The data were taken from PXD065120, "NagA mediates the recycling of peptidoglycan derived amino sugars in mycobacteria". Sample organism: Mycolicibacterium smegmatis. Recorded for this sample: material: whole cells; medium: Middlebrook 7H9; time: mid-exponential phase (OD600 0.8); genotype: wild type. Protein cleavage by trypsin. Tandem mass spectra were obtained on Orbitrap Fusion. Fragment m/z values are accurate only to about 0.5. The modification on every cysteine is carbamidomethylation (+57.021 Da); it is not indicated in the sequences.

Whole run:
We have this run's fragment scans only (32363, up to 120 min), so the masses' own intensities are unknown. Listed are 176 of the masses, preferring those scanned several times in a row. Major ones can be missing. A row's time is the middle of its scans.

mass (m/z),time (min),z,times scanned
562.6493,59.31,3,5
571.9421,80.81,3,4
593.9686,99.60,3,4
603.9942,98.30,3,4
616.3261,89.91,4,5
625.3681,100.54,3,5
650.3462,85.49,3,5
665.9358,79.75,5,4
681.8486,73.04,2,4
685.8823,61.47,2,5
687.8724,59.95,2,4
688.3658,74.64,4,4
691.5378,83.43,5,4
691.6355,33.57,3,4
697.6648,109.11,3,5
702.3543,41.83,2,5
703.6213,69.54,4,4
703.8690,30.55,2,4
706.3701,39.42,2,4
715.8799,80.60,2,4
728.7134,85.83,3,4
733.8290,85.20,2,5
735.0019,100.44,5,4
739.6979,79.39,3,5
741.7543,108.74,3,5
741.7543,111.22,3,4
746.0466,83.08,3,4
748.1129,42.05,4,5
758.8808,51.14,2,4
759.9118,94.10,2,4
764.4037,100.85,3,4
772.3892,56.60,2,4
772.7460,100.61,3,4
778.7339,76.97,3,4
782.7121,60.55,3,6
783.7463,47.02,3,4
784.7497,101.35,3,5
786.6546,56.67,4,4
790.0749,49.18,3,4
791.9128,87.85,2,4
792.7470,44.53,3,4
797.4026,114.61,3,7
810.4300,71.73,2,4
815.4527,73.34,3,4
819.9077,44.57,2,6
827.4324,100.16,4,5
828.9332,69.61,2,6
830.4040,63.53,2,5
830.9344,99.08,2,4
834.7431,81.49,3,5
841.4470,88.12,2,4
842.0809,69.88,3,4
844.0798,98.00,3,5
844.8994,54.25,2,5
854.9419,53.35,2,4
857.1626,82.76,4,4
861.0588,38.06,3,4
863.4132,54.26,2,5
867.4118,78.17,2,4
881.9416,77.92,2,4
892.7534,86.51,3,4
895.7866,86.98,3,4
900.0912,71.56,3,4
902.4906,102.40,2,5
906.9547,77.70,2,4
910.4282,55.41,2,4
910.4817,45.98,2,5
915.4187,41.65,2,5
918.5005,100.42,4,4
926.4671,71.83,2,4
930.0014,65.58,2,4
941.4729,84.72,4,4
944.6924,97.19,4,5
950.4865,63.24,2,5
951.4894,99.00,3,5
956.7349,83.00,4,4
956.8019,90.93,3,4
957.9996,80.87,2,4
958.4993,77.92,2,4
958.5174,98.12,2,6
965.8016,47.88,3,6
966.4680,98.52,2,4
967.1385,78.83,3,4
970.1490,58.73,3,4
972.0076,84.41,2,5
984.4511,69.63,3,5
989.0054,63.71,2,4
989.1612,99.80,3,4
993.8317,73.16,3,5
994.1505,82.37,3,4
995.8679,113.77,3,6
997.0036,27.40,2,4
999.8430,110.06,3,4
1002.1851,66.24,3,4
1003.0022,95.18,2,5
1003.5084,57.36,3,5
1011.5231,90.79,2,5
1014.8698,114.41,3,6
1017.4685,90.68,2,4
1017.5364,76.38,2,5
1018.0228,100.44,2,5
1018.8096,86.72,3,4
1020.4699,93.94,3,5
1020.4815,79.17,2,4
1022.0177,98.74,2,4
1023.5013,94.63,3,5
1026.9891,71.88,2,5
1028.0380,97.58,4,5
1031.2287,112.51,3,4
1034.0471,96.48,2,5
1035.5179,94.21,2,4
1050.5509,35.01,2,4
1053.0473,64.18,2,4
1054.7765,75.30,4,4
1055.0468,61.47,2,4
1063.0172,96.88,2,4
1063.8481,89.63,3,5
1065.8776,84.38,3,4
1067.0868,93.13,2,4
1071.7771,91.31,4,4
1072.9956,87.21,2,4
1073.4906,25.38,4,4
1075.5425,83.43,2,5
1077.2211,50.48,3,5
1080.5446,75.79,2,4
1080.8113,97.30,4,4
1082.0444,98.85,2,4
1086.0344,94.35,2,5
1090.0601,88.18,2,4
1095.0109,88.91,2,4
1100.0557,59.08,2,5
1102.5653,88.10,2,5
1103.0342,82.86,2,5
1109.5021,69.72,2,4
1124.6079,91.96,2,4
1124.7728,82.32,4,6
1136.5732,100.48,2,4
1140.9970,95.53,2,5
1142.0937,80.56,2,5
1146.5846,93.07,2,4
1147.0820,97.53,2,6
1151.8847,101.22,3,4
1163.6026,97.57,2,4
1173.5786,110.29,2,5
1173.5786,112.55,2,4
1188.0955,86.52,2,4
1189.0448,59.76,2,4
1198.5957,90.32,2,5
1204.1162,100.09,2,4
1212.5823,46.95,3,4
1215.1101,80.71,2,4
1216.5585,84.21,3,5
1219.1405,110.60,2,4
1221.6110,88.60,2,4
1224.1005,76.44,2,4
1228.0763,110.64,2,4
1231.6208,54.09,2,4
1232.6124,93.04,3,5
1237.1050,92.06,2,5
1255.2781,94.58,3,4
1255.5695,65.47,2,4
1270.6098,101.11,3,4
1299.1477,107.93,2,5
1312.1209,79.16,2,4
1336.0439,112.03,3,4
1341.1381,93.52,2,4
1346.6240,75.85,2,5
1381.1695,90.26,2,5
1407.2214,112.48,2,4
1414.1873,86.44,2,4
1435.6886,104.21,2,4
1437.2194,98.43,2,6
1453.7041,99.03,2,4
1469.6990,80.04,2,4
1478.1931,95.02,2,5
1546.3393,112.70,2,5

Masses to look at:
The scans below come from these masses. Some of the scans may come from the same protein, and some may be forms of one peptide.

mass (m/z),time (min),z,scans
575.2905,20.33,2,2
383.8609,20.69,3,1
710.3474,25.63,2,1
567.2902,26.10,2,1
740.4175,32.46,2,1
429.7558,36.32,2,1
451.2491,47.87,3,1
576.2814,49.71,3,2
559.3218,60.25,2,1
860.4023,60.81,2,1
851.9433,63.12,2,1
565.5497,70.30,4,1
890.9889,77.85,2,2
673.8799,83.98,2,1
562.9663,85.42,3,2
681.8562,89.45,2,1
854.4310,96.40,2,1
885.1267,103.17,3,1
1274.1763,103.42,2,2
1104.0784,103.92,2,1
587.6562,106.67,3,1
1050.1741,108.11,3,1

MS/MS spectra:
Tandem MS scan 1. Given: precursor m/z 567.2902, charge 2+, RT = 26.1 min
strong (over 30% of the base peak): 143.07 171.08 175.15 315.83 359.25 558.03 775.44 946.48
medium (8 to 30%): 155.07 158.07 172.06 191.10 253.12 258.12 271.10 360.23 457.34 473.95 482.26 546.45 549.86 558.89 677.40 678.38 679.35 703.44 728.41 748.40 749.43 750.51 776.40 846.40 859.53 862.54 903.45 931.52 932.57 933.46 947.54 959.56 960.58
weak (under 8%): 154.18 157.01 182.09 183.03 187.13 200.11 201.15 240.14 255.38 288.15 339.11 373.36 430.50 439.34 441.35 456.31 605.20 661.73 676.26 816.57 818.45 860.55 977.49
Assignment: AVSMDRDALR - very strong, 99%
From: CRP-like cAMP-activated global transcriptional regulator (MSMEI_6029, I7GFH6)
Fragment assignments: a2 143.07, y1-NH3 158.07, b2 171.08, y1 175.15, b3-H2O 240.14, b3 258.12, y2-NH3 271.10, y2 288.15, y5(2+) 315.83, y3 359.25, y3 M+1 360.23, y6(2+) 373.36, y4-H2O 456.31, y4-NH3 457.34, y8(2+) 482.26, precursor-H2O(2+) 558.03, y6-NH3 728.41, b7 775.44, b7 M+1 776.40, a8 818.45, b8 846.40, a9 931.52, y8-NH3 946.48, y8-NH3 M+1 947.54, b9 959.56, b9 M+1 960.58

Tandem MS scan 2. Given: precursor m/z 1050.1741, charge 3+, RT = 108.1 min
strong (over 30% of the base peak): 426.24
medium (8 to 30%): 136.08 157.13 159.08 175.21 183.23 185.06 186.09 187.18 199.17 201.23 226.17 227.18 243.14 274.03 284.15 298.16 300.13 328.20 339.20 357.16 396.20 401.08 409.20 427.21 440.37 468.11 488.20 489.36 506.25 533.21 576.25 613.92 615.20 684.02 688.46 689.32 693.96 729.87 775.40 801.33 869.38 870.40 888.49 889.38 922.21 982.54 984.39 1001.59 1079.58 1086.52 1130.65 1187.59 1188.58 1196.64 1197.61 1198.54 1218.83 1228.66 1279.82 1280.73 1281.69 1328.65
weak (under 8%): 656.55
Assignment: SPDGRENLLTIMGPSDMFGELSIFDPGPR - very strong, 99%
From: CRP-like cAMP-activated global transcriptional regulator (MSMEI_6029, I7GFH6)
Fragment assignments: a2 or y1-H2O 157.13, y1 175.21, b2 185.06, b3 300.13, b4-H2O 339.20, b4 357.16, y4-NH3 409.20, y4 426.24, y4 M+1 427.21, y6 688.46, y7 801.33, b8 869.38, y8 888.49, b9 982.54, y9 1001.59, y10 1130.65, y11 1187.59, b11 1196.64

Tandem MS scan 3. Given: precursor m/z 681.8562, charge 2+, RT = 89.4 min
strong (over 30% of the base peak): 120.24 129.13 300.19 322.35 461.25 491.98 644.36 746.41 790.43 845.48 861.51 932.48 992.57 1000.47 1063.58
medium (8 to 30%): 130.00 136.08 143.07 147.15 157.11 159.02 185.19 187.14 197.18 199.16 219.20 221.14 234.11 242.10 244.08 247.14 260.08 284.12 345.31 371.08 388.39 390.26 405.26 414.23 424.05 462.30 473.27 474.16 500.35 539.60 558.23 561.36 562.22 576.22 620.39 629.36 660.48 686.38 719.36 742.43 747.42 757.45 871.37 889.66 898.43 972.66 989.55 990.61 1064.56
Assignment: ADIAFVVADAGWK - very strong, 99%
From: O-phosphoserine sulfhydrylase (cysM, A0R1X2)
Fragment assignments: immonium F 120.24, y1-H2O 129.13, y1 147.15, b2 187.14, b3 300.19, b4 371.08, y3 390.26, y4 461.25, b5-H2O 500.35, y5 576.22, y6-H2O 629.36, y7 746.41, y7 M+1 747.42, y8 845.48, y9 992.57, y10 1063.58, y10 M+1 1064.56

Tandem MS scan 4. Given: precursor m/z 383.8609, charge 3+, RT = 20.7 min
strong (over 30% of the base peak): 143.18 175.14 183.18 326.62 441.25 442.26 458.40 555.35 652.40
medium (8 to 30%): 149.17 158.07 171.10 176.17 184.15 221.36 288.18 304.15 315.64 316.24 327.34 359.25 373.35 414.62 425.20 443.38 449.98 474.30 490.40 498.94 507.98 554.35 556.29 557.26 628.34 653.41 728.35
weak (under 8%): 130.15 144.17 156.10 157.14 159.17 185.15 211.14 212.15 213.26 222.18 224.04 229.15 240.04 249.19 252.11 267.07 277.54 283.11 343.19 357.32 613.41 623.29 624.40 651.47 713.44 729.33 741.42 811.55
Compared with scan 1, the neutral mass is about 16.00 Da heavier. The peaks in common include scan 1's b2, y1, y2, y3, y5(2+) and y6(2+). Moved by the same mass, divided by the ion's charge: that scan's y8(2+) to 490.40.
Assignment: AVSM(ox)DRDALR - very strong, 99%
From: CRP-like cAMP-activated global transcriptional regulator (MSMEI_6029, I7GFH6)
Fragment assignments: a2 143.18, y1-H2O 157.14, y1-NH3 158.07, b2 171.10, y1 175.14, y2 288.18, y5(2+) 315.64, y8(3+) 327.34, y3 359.25, y6(2+) 373.35, y4 474.30, y8(2+) 490.40

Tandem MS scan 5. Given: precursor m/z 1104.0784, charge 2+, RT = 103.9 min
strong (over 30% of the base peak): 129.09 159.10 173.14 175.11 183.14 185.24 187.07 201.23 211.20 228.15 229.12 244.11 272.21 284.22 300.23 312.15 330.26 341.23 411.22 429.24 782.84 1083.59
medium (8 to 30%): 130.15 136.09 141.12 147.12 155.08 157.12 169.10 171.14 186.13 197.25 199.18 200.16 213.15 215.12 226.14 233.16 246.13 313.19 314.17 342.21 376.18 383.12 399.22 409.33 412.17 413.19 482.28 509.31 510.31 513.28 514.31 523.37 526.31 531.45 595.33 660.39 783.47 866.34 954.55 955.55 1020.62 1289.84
Assignment: DLTVVDPGNNVEFFFLRPK - very strong, 99%
From: ATP phosphoribosyltransferase (hisG, A0QZX1)
Fragment assignments: y1-H2O 129.09, y1 147.12, a2 201.23, b2-H2O 211.20, y2-H2O 226.14, b2 229.12, y2 244.11, b3-H2O 312.15, b3 330.26, b4-H2O 411.22, b4-H2O M+1 412.17, b4 429.24, b5-H2O 510.31, y4 513.28, y5 660.39, y13(2+) 782.84, y7 954.55, y8 1083.59

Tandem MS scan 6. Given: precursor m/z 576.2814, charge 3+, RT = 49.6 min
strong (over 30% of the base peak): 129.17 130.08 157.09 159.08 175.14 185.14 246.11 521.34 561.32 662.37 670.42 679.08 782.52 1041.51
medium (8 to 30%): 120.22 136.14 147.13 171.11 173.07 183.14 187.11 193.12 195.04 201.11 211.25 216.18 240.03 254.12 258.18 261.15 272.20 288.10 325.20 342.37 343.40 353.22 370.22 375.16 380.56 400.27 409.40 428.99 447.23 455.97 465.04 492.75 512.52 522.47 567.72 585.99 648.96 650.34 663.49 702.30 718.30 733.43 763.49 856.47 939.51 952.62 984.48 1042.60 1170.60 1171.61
Assignment: LASVWEGGAGHTWEAR - very strong, 99%
From: Beta-1,3-glucanase (MSMEI_5199, I7FS33)
Fragment assignments: a2 or y1-H2O 157.09, immonium W 159.08, y1 175.14, b2 185.14, y2 246.11, b3-H2O 254.12, b3 272.20, b4-H2O 353.22, y3 375.16, y6(2+) 400.27, b10(2+) 465.04, y9(2+) 492.75, y10(2+) 521.34, y4 561.32, y11(2+) 585.99, y5 662.37, y5 M+1 663.49, y12(2+) 679.08, y7 856.47, y9 984.48, y10 1041.51, y10 M+1 1042.60, y11 1170.60, y11 M+1 1171.61

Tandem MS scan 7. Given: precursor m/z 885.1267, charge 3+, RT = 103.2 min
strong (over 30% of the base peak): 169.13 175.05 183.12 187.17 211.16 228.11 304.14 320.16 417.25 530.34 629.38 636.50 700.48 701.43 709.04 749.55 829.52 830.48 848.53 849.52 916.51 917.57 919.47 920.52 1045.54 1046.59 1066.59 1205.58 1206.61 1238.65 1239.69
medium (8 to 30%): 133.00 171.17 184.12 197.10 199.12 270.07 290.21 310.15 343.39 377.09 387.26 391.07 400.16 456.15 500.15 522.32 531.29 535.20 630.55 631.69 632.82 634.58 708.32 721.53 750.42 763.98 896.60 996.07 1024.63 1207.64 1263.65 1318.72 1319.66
Assignment: TLGLHNLVAFGDPLCESEAVLIER - very strong, 99%
From: ATP phosphoribosyltransferase (hisG, A0QZX1)
Fragment assignments: y1 175.05, a2 187.17, b2-H2O 197.10, y2 304.14, y3-NH3 400.16, y3 417.25, b5 522.32, y4 530.34, y4 M+1 531.29, y5 629.38, y5 M+1 630.55, b6 636.50, y6 700.48, y6 M+1 701.43, y12(2+) 708.32, b7 749.55, b7 M+1 750.42, y7 829.52, b8 848.53, y8 916.51, y8 M+1 917.57, b9 919.47, y9 1045.54, y9 M+1 1046.59, b10 or y19(2+) 1066.59, y10 1205.58, y10 M+1 1206.61, b12 1238.65, y11 1318.72, y11 M+1 1319.66

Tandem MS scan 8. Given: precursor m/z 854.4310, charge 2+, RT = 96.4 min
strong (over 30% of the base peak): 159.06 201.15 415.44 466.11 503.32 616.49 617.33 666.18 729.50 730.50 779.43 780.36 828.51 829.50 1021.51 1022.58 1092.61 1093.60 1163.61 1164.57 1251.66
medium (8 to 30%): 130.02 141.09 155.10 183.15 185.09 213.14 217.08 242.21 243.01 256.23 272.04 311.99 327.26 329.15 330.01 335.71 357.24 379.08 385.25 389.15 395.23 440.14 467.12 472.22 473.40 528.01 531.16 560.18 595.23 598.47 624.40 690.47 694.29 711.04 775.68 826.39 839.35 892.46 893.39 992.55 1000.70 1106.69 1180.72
Assignment: GALSESAAEILAEAGYR - very strong, 99%
From: ATP phosphoribosyltransferase (hisG, A0QZX1)
Fragment assignments: b3 242.21, b4 329.15, y3 395.23, b5-H2O 440.14, y4 466.11, y5 595.23, b7 616.49, b7 M+1 617.33, y6 666.18, y13(2+) 690.47, y7 779.43, y8 892.46, y9 1021.51, y10 1092.61, y11 1163.61

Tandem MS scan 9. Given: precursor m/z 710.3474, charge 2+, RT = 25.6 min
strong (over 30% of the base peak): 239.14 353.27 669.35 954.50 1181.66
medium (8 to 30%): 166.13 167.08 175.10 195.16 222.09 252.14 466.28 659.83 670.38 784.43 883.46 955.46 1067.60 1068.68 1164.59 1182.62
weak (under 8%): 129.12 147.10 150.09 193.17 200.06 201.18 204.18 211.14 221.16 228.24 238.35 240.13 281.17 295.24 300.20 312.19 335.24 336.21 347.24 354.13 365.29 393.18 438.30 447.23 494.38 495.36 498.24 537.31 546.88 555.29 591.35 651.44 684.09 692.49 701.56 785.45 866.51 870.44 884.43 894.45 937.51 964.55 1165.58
Assignment: THNIAVDNGWHR - very strong, 99%
From: Beta-1,3-glucanase (MSMEI_5199, I7FS33)
Fragment assignments: y1 175.10, a2 211.14, b2-H2O 221.16, b2-NH3 222.09, b2 239.14, y2-NH3 295.24, y2 312.19, b3-H2O 335.24, b3 353.27, b3 M+1 354.13, a4 438.30, b4 466.28, y3 498.24, y4 555.29, y10(2+) 591.35, y11(2+) 659.83, y5 669.35, y5 M+1 670.38, precursor-H2O(2+) 701.56, y6 784.43, y6 M+1 785.45, y7-NH3 866.51, y7 883.46, y7 M+1 884.43, a9 894.45, y8-NH3 937.51, y8 954.50, y8 M+1 955.46, y9 1067.60, y9 M+1 1068.68, y10-NH3 1164.59, y10-NH3 M+1 1165.58, y10 1181.66, y10 M+1 1182.62

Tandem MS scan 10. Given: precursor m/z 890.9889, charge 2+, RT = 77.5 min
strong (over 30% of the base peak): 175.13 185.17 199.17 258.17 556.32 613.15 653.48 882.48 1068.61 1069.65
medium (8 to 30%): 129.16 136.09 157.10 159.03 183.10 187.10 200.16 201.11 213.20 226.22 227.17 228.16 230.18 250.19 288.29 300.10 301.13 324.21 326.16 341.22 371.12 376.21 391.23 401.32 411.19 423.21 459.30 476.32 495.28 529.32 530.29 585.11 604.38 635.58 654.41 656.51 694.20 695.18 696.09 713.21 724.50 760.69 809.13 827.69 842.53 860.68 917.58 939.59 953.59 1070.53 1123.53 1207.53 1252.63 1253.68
Assignment: AWIADRPEIAEQLLR - very strong, 99%
From: CRP-like cAMP-activated global transcriptional regulator (MSMEI_6029, I7GFH6)
Fragment assignments: y1-H2O 157.10, immonium W 159.03, y1 175.13, a2 230.18, b2 258.17, y2 288.29, b3 371.12, y3 401.32, y4 529.32, y4 M+1 530.29, y10(2+) 613.15, y7 842.53, b8 939.59, y8-H2O 953.59, y9 1068.61, b10 1123.53, b11 1252.63

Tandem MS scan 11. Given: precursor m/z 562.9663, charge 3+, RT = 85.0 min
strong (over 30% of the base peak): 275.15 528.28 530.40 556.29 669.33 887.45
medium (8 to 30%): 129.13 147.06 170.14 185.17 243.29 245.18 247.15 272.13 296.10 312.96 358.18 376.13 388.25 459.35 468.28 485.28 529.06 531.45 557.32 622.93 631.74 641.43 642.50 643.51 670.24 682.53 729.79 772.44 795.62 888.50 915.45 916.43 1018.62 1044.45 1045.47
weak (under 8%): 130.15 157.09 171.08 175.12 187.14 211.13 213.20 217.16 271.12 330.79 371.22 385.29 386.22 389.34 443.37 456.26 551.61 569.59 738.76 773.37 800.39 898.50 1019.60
Assignment: RDVNAIMDEIAAIGAK - very strong, 99%
From: ATP phosphoribosyltransferase (hisG, A0QZX1)
Fragment assignments: a1 or y1-H2O 129.13, y1 147.06, b4(2+) 243.29, b2 272.13, y3 275.15, b3 371.22, y4 388.25, y4 M+1 389.34, y5 459.35, b4-NH3 468.28, b4 485.28, a5 528.28, y6 530.40, y6 M+1 531.45, b5 556.29, b5 M+1 557.32, b12-H2O(2+) or a6 641.43, y7 643.51, b6 669.33, b6 M+1 670.24, y8 772.44, y8 M+1 773.37, b7 800.39, y9 887.45, y9 M+1 888.50, b8-NH3 898.50, b8 915.45, b8 M+1 916.43, y10 1018.62, y10 M+1 1019.60, b9 1044.45

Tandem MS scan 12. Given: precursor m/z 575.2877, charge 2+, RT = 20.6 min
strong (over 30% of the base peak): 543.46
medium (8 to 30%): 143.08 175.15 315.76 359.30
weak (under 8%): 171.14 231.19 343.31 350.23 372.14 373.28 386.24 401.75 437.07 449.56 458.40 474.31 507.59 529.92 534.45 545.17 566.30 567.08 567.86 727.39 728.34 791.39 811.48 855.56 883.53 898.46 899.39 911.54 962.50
The same neutral mass as scan 4, at another charge and at about the same time. Recurring here: that scan's b2, y1, y3, y4 and y5(2+).
Assignment: AVSM(ox)DRDALR - very strong, 99%
From: CRP-like cAMP-activated global transcriptional regulator (MSMEI_6029, I7GFH6)
Fragment assignments: a2 143.08, b2 171.14, y1 175.15, y5(2+) 315.76, y3 359.30, y4 474.31, precursor-H2O(2+) 566.30, y6-H2O 727.39, b7 791.39

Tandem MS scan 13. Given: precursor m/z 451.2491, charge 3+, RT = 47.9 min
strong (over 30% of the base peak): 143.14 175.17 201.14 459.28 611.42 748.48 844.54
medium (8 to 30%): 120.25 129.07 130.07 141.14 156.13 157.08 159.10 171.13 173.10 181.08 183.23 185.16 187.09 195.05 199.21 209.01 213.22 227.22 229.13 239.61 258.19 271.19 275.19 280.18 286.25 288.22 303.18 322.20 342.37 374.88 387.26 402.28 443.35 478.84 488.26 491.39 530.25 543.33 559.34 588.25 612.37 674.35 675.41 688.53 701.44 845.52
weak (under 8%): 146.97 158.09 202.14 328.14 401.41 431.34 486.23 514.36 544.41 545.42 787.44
Assignment: DLAAHGIDATVIR - very strong, 99%
From: ATP phosphoribosyltransferase (hisG, A0QZX1)
Fragment assignments: y1 175.17, a2 201.14, b2 229.13, y2-NH3 271.19, y5(2+) 280.18, y2 288.22, y3 387.26, y4 488.26, y9(2+) 491.39, y5 559.34, y6 674.35, y6 M+1 675.41, y7 787.44, y8 844.54, y8 M+1 845.52

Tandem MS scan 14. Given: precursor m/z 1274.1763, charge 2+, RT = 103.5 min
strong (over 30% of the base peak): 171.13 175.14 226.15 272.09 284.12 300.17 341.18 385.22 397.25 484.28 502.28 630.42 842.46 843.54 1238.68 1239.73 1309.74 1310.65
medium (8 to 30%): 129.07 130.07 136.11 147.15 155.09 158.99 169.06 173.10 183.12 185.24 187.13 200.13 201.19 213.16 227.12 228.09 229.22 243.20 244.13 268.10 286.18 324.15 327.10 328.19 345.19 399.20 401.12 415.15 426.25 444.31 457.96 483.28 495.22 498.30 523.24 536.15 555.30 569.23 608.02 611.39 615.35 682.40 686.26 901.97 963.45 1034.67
Assignment: ATAVTPGLESPTIAPLADPDWVAVR - strong, 90%
From: ATP phosphoribosyltransferase (hisG, A0QZX1)
Fragment assignments: b2-H2O 155.09, immonium W 158.99, b2 173.10, y1 175.14, b3-H2O 226.15, b3 244.13, y3 345.19, b5-H2O or y4-H2O 426.25, b5 or y4 444.31, b6-H2O 523.24, y5 630.42, y7 842.46, y7 M+1 843.54, y11 or b13 1238.68, y12 1309.74, y12 M+1 1310.65

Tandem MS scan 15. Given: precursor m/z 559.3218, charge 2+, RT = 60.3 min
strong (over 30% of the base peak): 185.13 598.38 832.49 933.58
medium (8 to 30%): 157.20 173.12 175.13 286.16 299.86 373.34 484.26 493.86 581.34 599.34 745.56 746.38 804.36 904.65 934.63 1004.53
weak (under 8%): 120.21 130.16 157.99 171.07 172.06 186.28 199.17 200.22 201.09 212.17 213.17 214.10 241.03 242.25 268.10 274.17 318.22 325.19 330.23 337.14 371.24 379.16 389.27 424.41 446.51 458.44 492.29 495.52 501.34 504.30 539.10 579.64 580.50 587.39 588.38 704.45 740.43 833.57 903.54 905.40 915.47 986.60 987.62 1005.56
Assignment: IATSFPNLVR - very strong, 99%
From: ATP phosphoribosyltransferase (hisG, A0QZX1)
Fragment assignments: immonium F 120.21, a2 or y1-H2O 157.20, y1 175.13, b2 185.13, b3-H2O 268.10, y2 274.17, b3 286.16, y5(2+) 299.86, b4 or y6(2+) 373.34, y4-NH3 484.26, a5 492.29, y9-H2O(2+) 493.86, y4 501.34, y5-NH3 581.34, y5 598.38, y6 745.56, y6 M+1 746.38, y7 832.49, y7 M+1 833.57, y8 933.58, y8 M+1 934.63, y9-H2O 986.60, y9-NH3 987.62, y9 1004.53, y9 M+1 1005.56

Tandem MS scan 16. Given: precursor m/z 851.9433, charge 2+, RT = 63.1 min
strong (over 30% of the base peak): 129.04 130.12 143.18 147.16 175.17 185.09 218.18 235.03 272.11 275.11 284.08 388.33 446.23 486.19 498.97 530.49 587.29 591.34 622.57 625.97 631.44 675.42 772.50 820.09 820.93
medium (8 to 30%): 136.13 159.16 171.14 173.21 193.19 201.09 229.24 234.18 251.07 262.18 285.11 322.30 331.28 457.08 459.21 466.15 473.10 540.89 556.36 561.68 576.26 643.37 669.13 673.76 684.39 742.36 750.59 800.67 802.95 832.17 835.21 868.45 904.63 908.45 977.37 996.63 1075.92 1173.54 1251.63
Relative to scan 11, this peptide measures about 15.99 Da heavier. Shared peaks include scan 11's b5, y1, y3, y4, y5, y6, y7 and y8.
Assignment: RDVNAIM(ox)DEIAAIGAK - very strong, 99%
From: ATP phosphoribosyltransferase (hisG, A0QZX1)
Fragment assignments: a1 or y1-H2O 129.04, y1 147.16, y2-NH3 201.09, y2 218.18, b2 272.11, y3 275.11, y4 388.33, y5 459.21, y6 530.49, b5 556.36, b10(2+) 587.29, y7 643.37, y8 772.50, b10 1173.54

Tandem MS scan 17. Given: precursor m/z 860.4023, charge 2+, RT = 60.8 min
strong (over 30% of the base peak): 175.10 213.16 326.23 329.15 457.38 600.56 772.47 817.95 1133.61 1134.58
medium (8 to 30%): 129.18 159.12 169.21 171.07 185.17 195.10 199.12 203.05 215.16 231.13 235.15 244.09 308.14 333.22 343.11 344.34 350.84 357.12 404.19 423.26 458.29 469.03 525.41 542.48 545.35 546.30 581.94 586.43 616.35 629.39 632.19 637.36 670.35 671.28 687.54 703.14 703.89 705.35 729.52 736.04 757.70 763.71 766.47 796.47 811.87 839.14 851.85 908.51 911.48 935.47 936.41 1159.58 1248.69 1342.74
Assignment: ETIQDPTYWEQPGR - very strong, 99%
From: Beta-1,3-glucanase (MSMEI_5199, I7FS33)
Fragment assignments: immonium W 159.12, y1 175.10, a2 203.05, b2-H2O 213.16, y2-NH3 215.16, b2 231.13, b3-H2O 326.23, y3 329.15, y4 457.38, y5 586.43, y6 772.47, y7 935.47, y9 1133.61, y10 1248.69

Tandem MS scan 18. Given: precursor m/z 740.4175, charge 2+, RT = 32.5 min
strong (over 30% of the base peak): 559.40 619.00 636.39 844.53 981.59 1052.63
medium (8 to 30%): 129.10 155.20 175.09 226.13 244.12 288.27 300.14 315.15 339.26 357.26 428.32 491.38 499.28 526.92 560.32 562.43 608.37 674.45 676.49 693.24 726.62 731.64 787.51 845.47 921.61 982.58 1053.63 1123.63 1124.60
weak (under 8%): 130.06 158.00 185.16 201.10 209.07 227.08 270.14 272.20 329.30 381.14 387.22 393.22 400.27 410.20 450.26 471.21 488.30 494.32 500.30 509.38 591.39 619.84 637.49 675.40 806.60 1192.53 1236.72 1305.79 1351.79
Against scan 13, the neutral mass is about 128.09 Da heavier. Shared peaks include scan 13's y2, y3, y4, y5, y6, y7, y8 and y9(2+). Moved by the same mass: scan 13's b2 to 357.26 (b3 here).
Assignment: KDLAAHGIDATVIR - very strong, 99%
From: ATP phosphoribosyltransferase (hisG, A0QZX1)
Fragment assignments: y1 175.09, b2-H2O 226.13, b2 244.12, y2-H2O 270.14, y2 288.27, a3 329.30, b3-H2O 339.26, b3 357.26, y3 387.22, a4 400.27, b4-H2O 410.20, b4 428.32, y4 488.30, y9(2+) 491.38, b5 499.28, b5 M+1 500.30, y10(2+) 526.92, y5 559.40, y5 M+1 560.32, y11(2+) 562.43, a6 608.37, y12(2+) 619.00, b6 636.39, b6 M+1 637.49, y6 674.45, y13(2+) or b7-NH3 676.49, precursor-H2O(2+) 731.64, y7 787.51, b8 806.60, y8 844.53, y8 M+1 845.47, b9 921.61, y9 981.59, y9 M+1 982.58, y10 1052.63, y10 M+1 1053.63, y11 1123.63, y11 M+1 1124.60, b12 1192.53, y12 1236.72, b13 1305.79, y13 1351.79

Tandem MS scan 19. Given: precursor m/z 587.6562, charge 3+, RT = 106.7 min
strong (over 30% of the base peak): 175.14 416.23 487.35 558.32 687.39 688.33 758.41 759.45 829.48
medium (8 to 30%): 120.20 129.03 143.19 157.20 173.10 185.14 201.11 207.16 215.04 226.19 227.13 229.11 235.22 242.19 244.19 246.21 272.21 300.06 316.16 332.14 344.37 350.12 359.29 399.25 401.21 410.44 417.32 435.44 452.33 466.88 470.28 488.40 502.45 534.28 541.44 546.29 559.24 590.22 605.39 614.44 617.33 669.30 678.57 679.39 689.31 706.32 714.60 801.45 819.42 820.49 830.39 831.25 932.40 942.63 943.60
Assignment: FSDLAATLLAAEAAGLAR - very strong, 99%
From: Acyl-CoA dehydrogenase (MSMEG_6041, A0R527)
Fragment assignments: y1 175.14, a2 207.16, y2-NH3 229.11, y5(2+) 244.19, y2 246.21, b3-H2O 332.14, y7(2+) 344.37, b3 350.12, y3 359.29, y4-NH3 399.25, y4 416.23, y4 M+1 417.32, b9(2+) 466.88, y5-NH3 470.28, y5 487.35, y5 M+1 488.40, b10(2+) 502.45, b5 534.28, y6 558.32, y6 M+1 559.24, b6 or y13-H2O(2+) 605.39, y13(2+) 614.44, y7 687.39, y7 M+1 688.33, b7 706.32, y8 758.41, y8 M+1 759.45, b8-H2O 801.45, b8 819.42, y9 829.48, y9 M+1 830.39, y10 942.63, y10 M+1 943.60

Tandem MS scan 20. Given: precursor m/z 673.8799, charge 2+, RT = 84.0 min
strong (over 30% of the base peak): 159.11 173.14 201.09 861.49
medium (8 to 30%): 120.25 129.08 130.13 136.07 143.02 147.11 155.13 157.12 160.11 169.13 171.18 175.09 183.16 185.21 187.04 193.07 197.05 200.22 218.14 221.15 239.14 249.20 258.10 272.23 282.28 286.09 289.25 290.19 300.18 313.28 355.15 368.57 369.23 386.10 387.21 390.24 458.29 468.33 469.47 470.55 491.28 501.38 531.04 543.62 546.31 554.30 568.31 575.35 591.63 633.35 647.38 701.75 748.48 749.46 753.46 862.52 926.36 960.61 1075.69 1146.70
Assignment: SLADVLTGVTTAAK - very strong, 99%
From: Response regulator receiver and ANTAR domain protein (MSMEI_6559, I7FNX5)
Fragment assignments: y1-H2O 129.08, y1 147.11, a2 173.14, b2-H2O 183.16, y2-H2O 200.22, b2 201.09, y2 218.14, b3 272.23, y3 289.25, b4-H2O 369.23, b4 387.21, y4 390.24, a5 458.29, b5-H2O 468.33, y5 491.28, y7 647.38, y8 748.48, y8 M+1 749.46, y9 861.49, y9 M+1 862.52, y10 960.61, y11 1075.69, y12 1146.70

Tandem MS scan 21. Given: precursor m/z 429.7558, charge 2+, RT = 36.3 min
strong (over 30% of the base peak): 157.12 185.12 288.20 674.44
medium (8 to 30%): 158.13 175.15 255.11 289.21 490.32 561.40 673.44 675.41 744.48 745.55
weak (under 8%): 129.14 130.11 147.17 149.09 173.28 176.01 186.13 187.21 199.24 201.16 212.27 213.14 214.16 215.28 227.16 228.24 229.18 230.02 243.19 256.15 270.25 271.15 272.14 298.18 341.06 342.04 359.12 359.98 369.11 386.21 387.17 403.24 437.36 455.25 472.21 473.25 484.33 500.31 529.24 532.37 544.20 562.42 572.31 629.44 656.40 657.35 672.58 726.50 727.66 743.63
Assignment: AILASDIR - very strong, 99%
From: ATP phosphoribosyltransferase (hisG, A0QZX1)
Fragment assignments: a2 157.12, y1 175.15, b2 185.12, y2-NH3 271.15, y2 288.20, b3 298.18, y3-NH3 386.21, y3 403.24, y4-H2O 472.21, y4-NH3 473.25, y4 490.32, y5 561.40, y5 M+1 562.42, y6-NH3 657.35, y6 674.44, y6 M+1 675.41

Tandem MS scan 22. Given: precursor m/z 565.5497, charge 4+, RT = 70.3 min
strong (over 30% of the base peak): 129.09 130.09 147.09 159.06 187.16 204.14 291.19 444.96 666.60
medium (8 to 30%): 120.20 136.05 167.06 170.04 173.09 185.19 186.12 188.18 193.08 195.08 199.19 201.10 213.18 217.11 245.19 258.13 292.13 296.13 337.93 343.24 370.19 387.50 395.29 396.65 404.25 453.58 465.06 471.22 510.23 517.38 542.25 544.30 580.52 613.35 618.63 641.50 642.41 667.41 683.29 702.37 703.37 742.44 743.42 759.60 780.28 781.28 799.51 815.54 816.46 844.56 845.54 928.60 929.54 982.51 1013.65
Assignment: GHTVFAEGEPGDRLYIIISGK - very strong, 99%
From: CRP-like cAMP-activated global transcriptional regulator (MSMEI_6029, I7GFH6)
Fragment assignments: immonium F 120.20, y1-H2O 129.09, y1-NH3 130.09, immonium Y 136.05, y1 147.09, a2 167.06, y2-H2O 186.12, y2-NH3 187.16, b2 195.08, y2 204.14, y3 291.19, b3 296.13, b4 395.29, y4 404.25, y12(3+) 444.96, y5 517.38, b5 542.25, b6 613.35, y12(2+) 666.60, b7 742.44, y14(2+) 759.60, b8 799.51, b17(2+) 928.60, y18(2+) 982.51

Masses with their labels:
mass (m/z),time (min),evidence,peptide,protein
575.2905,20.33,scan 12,AVSM(ox)DRDALR,CRP-like cAMP-activated global transcriptional regulator (I7GFH6)
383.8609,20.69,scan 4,AVSM(ox)DRDALR,CRP-like cAMP-activated global transcriptional regulator (I7GFH6)
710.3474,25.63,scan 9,THNIAVDNGWHR,"Beta-1,3-glucanase (I7FS33)"
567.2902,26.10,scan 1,AVSMDRDALR,CRP-like cAMP-activated global transcriptional regulator (I7GFH6)
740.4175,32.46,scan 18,KDLAAHGIDATVIR,hisG
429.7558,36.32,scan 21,AILASDIR,hisG
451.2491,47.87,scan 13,DLAAHGIDATVIR,hisG
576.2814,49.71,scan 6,LASVWEGGAGHTWEAR,"Beta-1,3-glucanase (I7FS33)"
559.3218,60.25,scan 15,IATSFPNLVR,hisG
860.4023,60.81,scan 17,ETIQDPTYWEQPGR,"Beta-1,3-glucanase (I7FS33)"
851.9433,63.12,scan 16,RDVNAIM(ox)DEIAAIGAK,hisG
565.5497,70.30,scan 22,GHTVFAEGEPGDRLYIIISGK,CRP-like cAMP-activated global transcriptional regulator (I7GFH6)
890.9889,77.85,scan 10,AWIADRPEIAEQLLR,CRP-like cAMP-activated global transcriptional regulator (I7GFH6)
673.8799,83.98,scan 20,SLADVLTGVTTAAK,Response regulator receiver and ANTAR domain protein (I7FNX5)
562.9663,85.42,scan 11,RDVNAIMDEIAAIGAK,hisG
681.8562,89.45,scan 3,ADIAFVVADAGWK,cysM
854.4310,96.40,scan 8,GALSESAAEILAEAGYR,hisG
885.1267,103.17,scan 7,TLGLHNLVAFGDPLCESEAVLIER,hisG
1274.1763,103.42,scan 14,ATAVTPGLESPTIAPLADPDWVAVR,hisG
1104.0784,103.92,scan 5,DLTVVDPGNNVEFFFLRPK,hisG
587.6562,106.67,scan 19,FSDLAATLLAAEAAGLAR,Acyl-CoA dehydrogenase (A0R527)
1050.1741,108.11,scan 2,SPDGRENLLTIMGPSDMFGELSIFDPGPR,CRP-like cAMP-activated global transcriptional regulator (I7GFH6)

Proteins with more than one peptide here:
- Scans 1, 2, 4, 10, 12 and 22: 4 peptides of CRP-like cAMP-activated global transcriptional regulator (MSMEI_6029, I7GFH6). These scans cover residues 34-54, 61-89 and 101-125 of its 224 residues.
- Scans 5, 7, 8, 11, 13, 14, 15, 16, 18 and 21: 9 peptides of ATP phosphoribosyltransferase (hisG, A0QZX1). These scans cover residues 14-30, 37-55, 116-139, 165-188, 231-255 and 261-284 of its 288 residues.
- Scans 6, 9 and 17: 3 peptides of Beta-1,3-glucanase (MSMEI_5199, I7FS33). These scans cover residues 107-120, 155-170 and 222-233 of its 309 residues.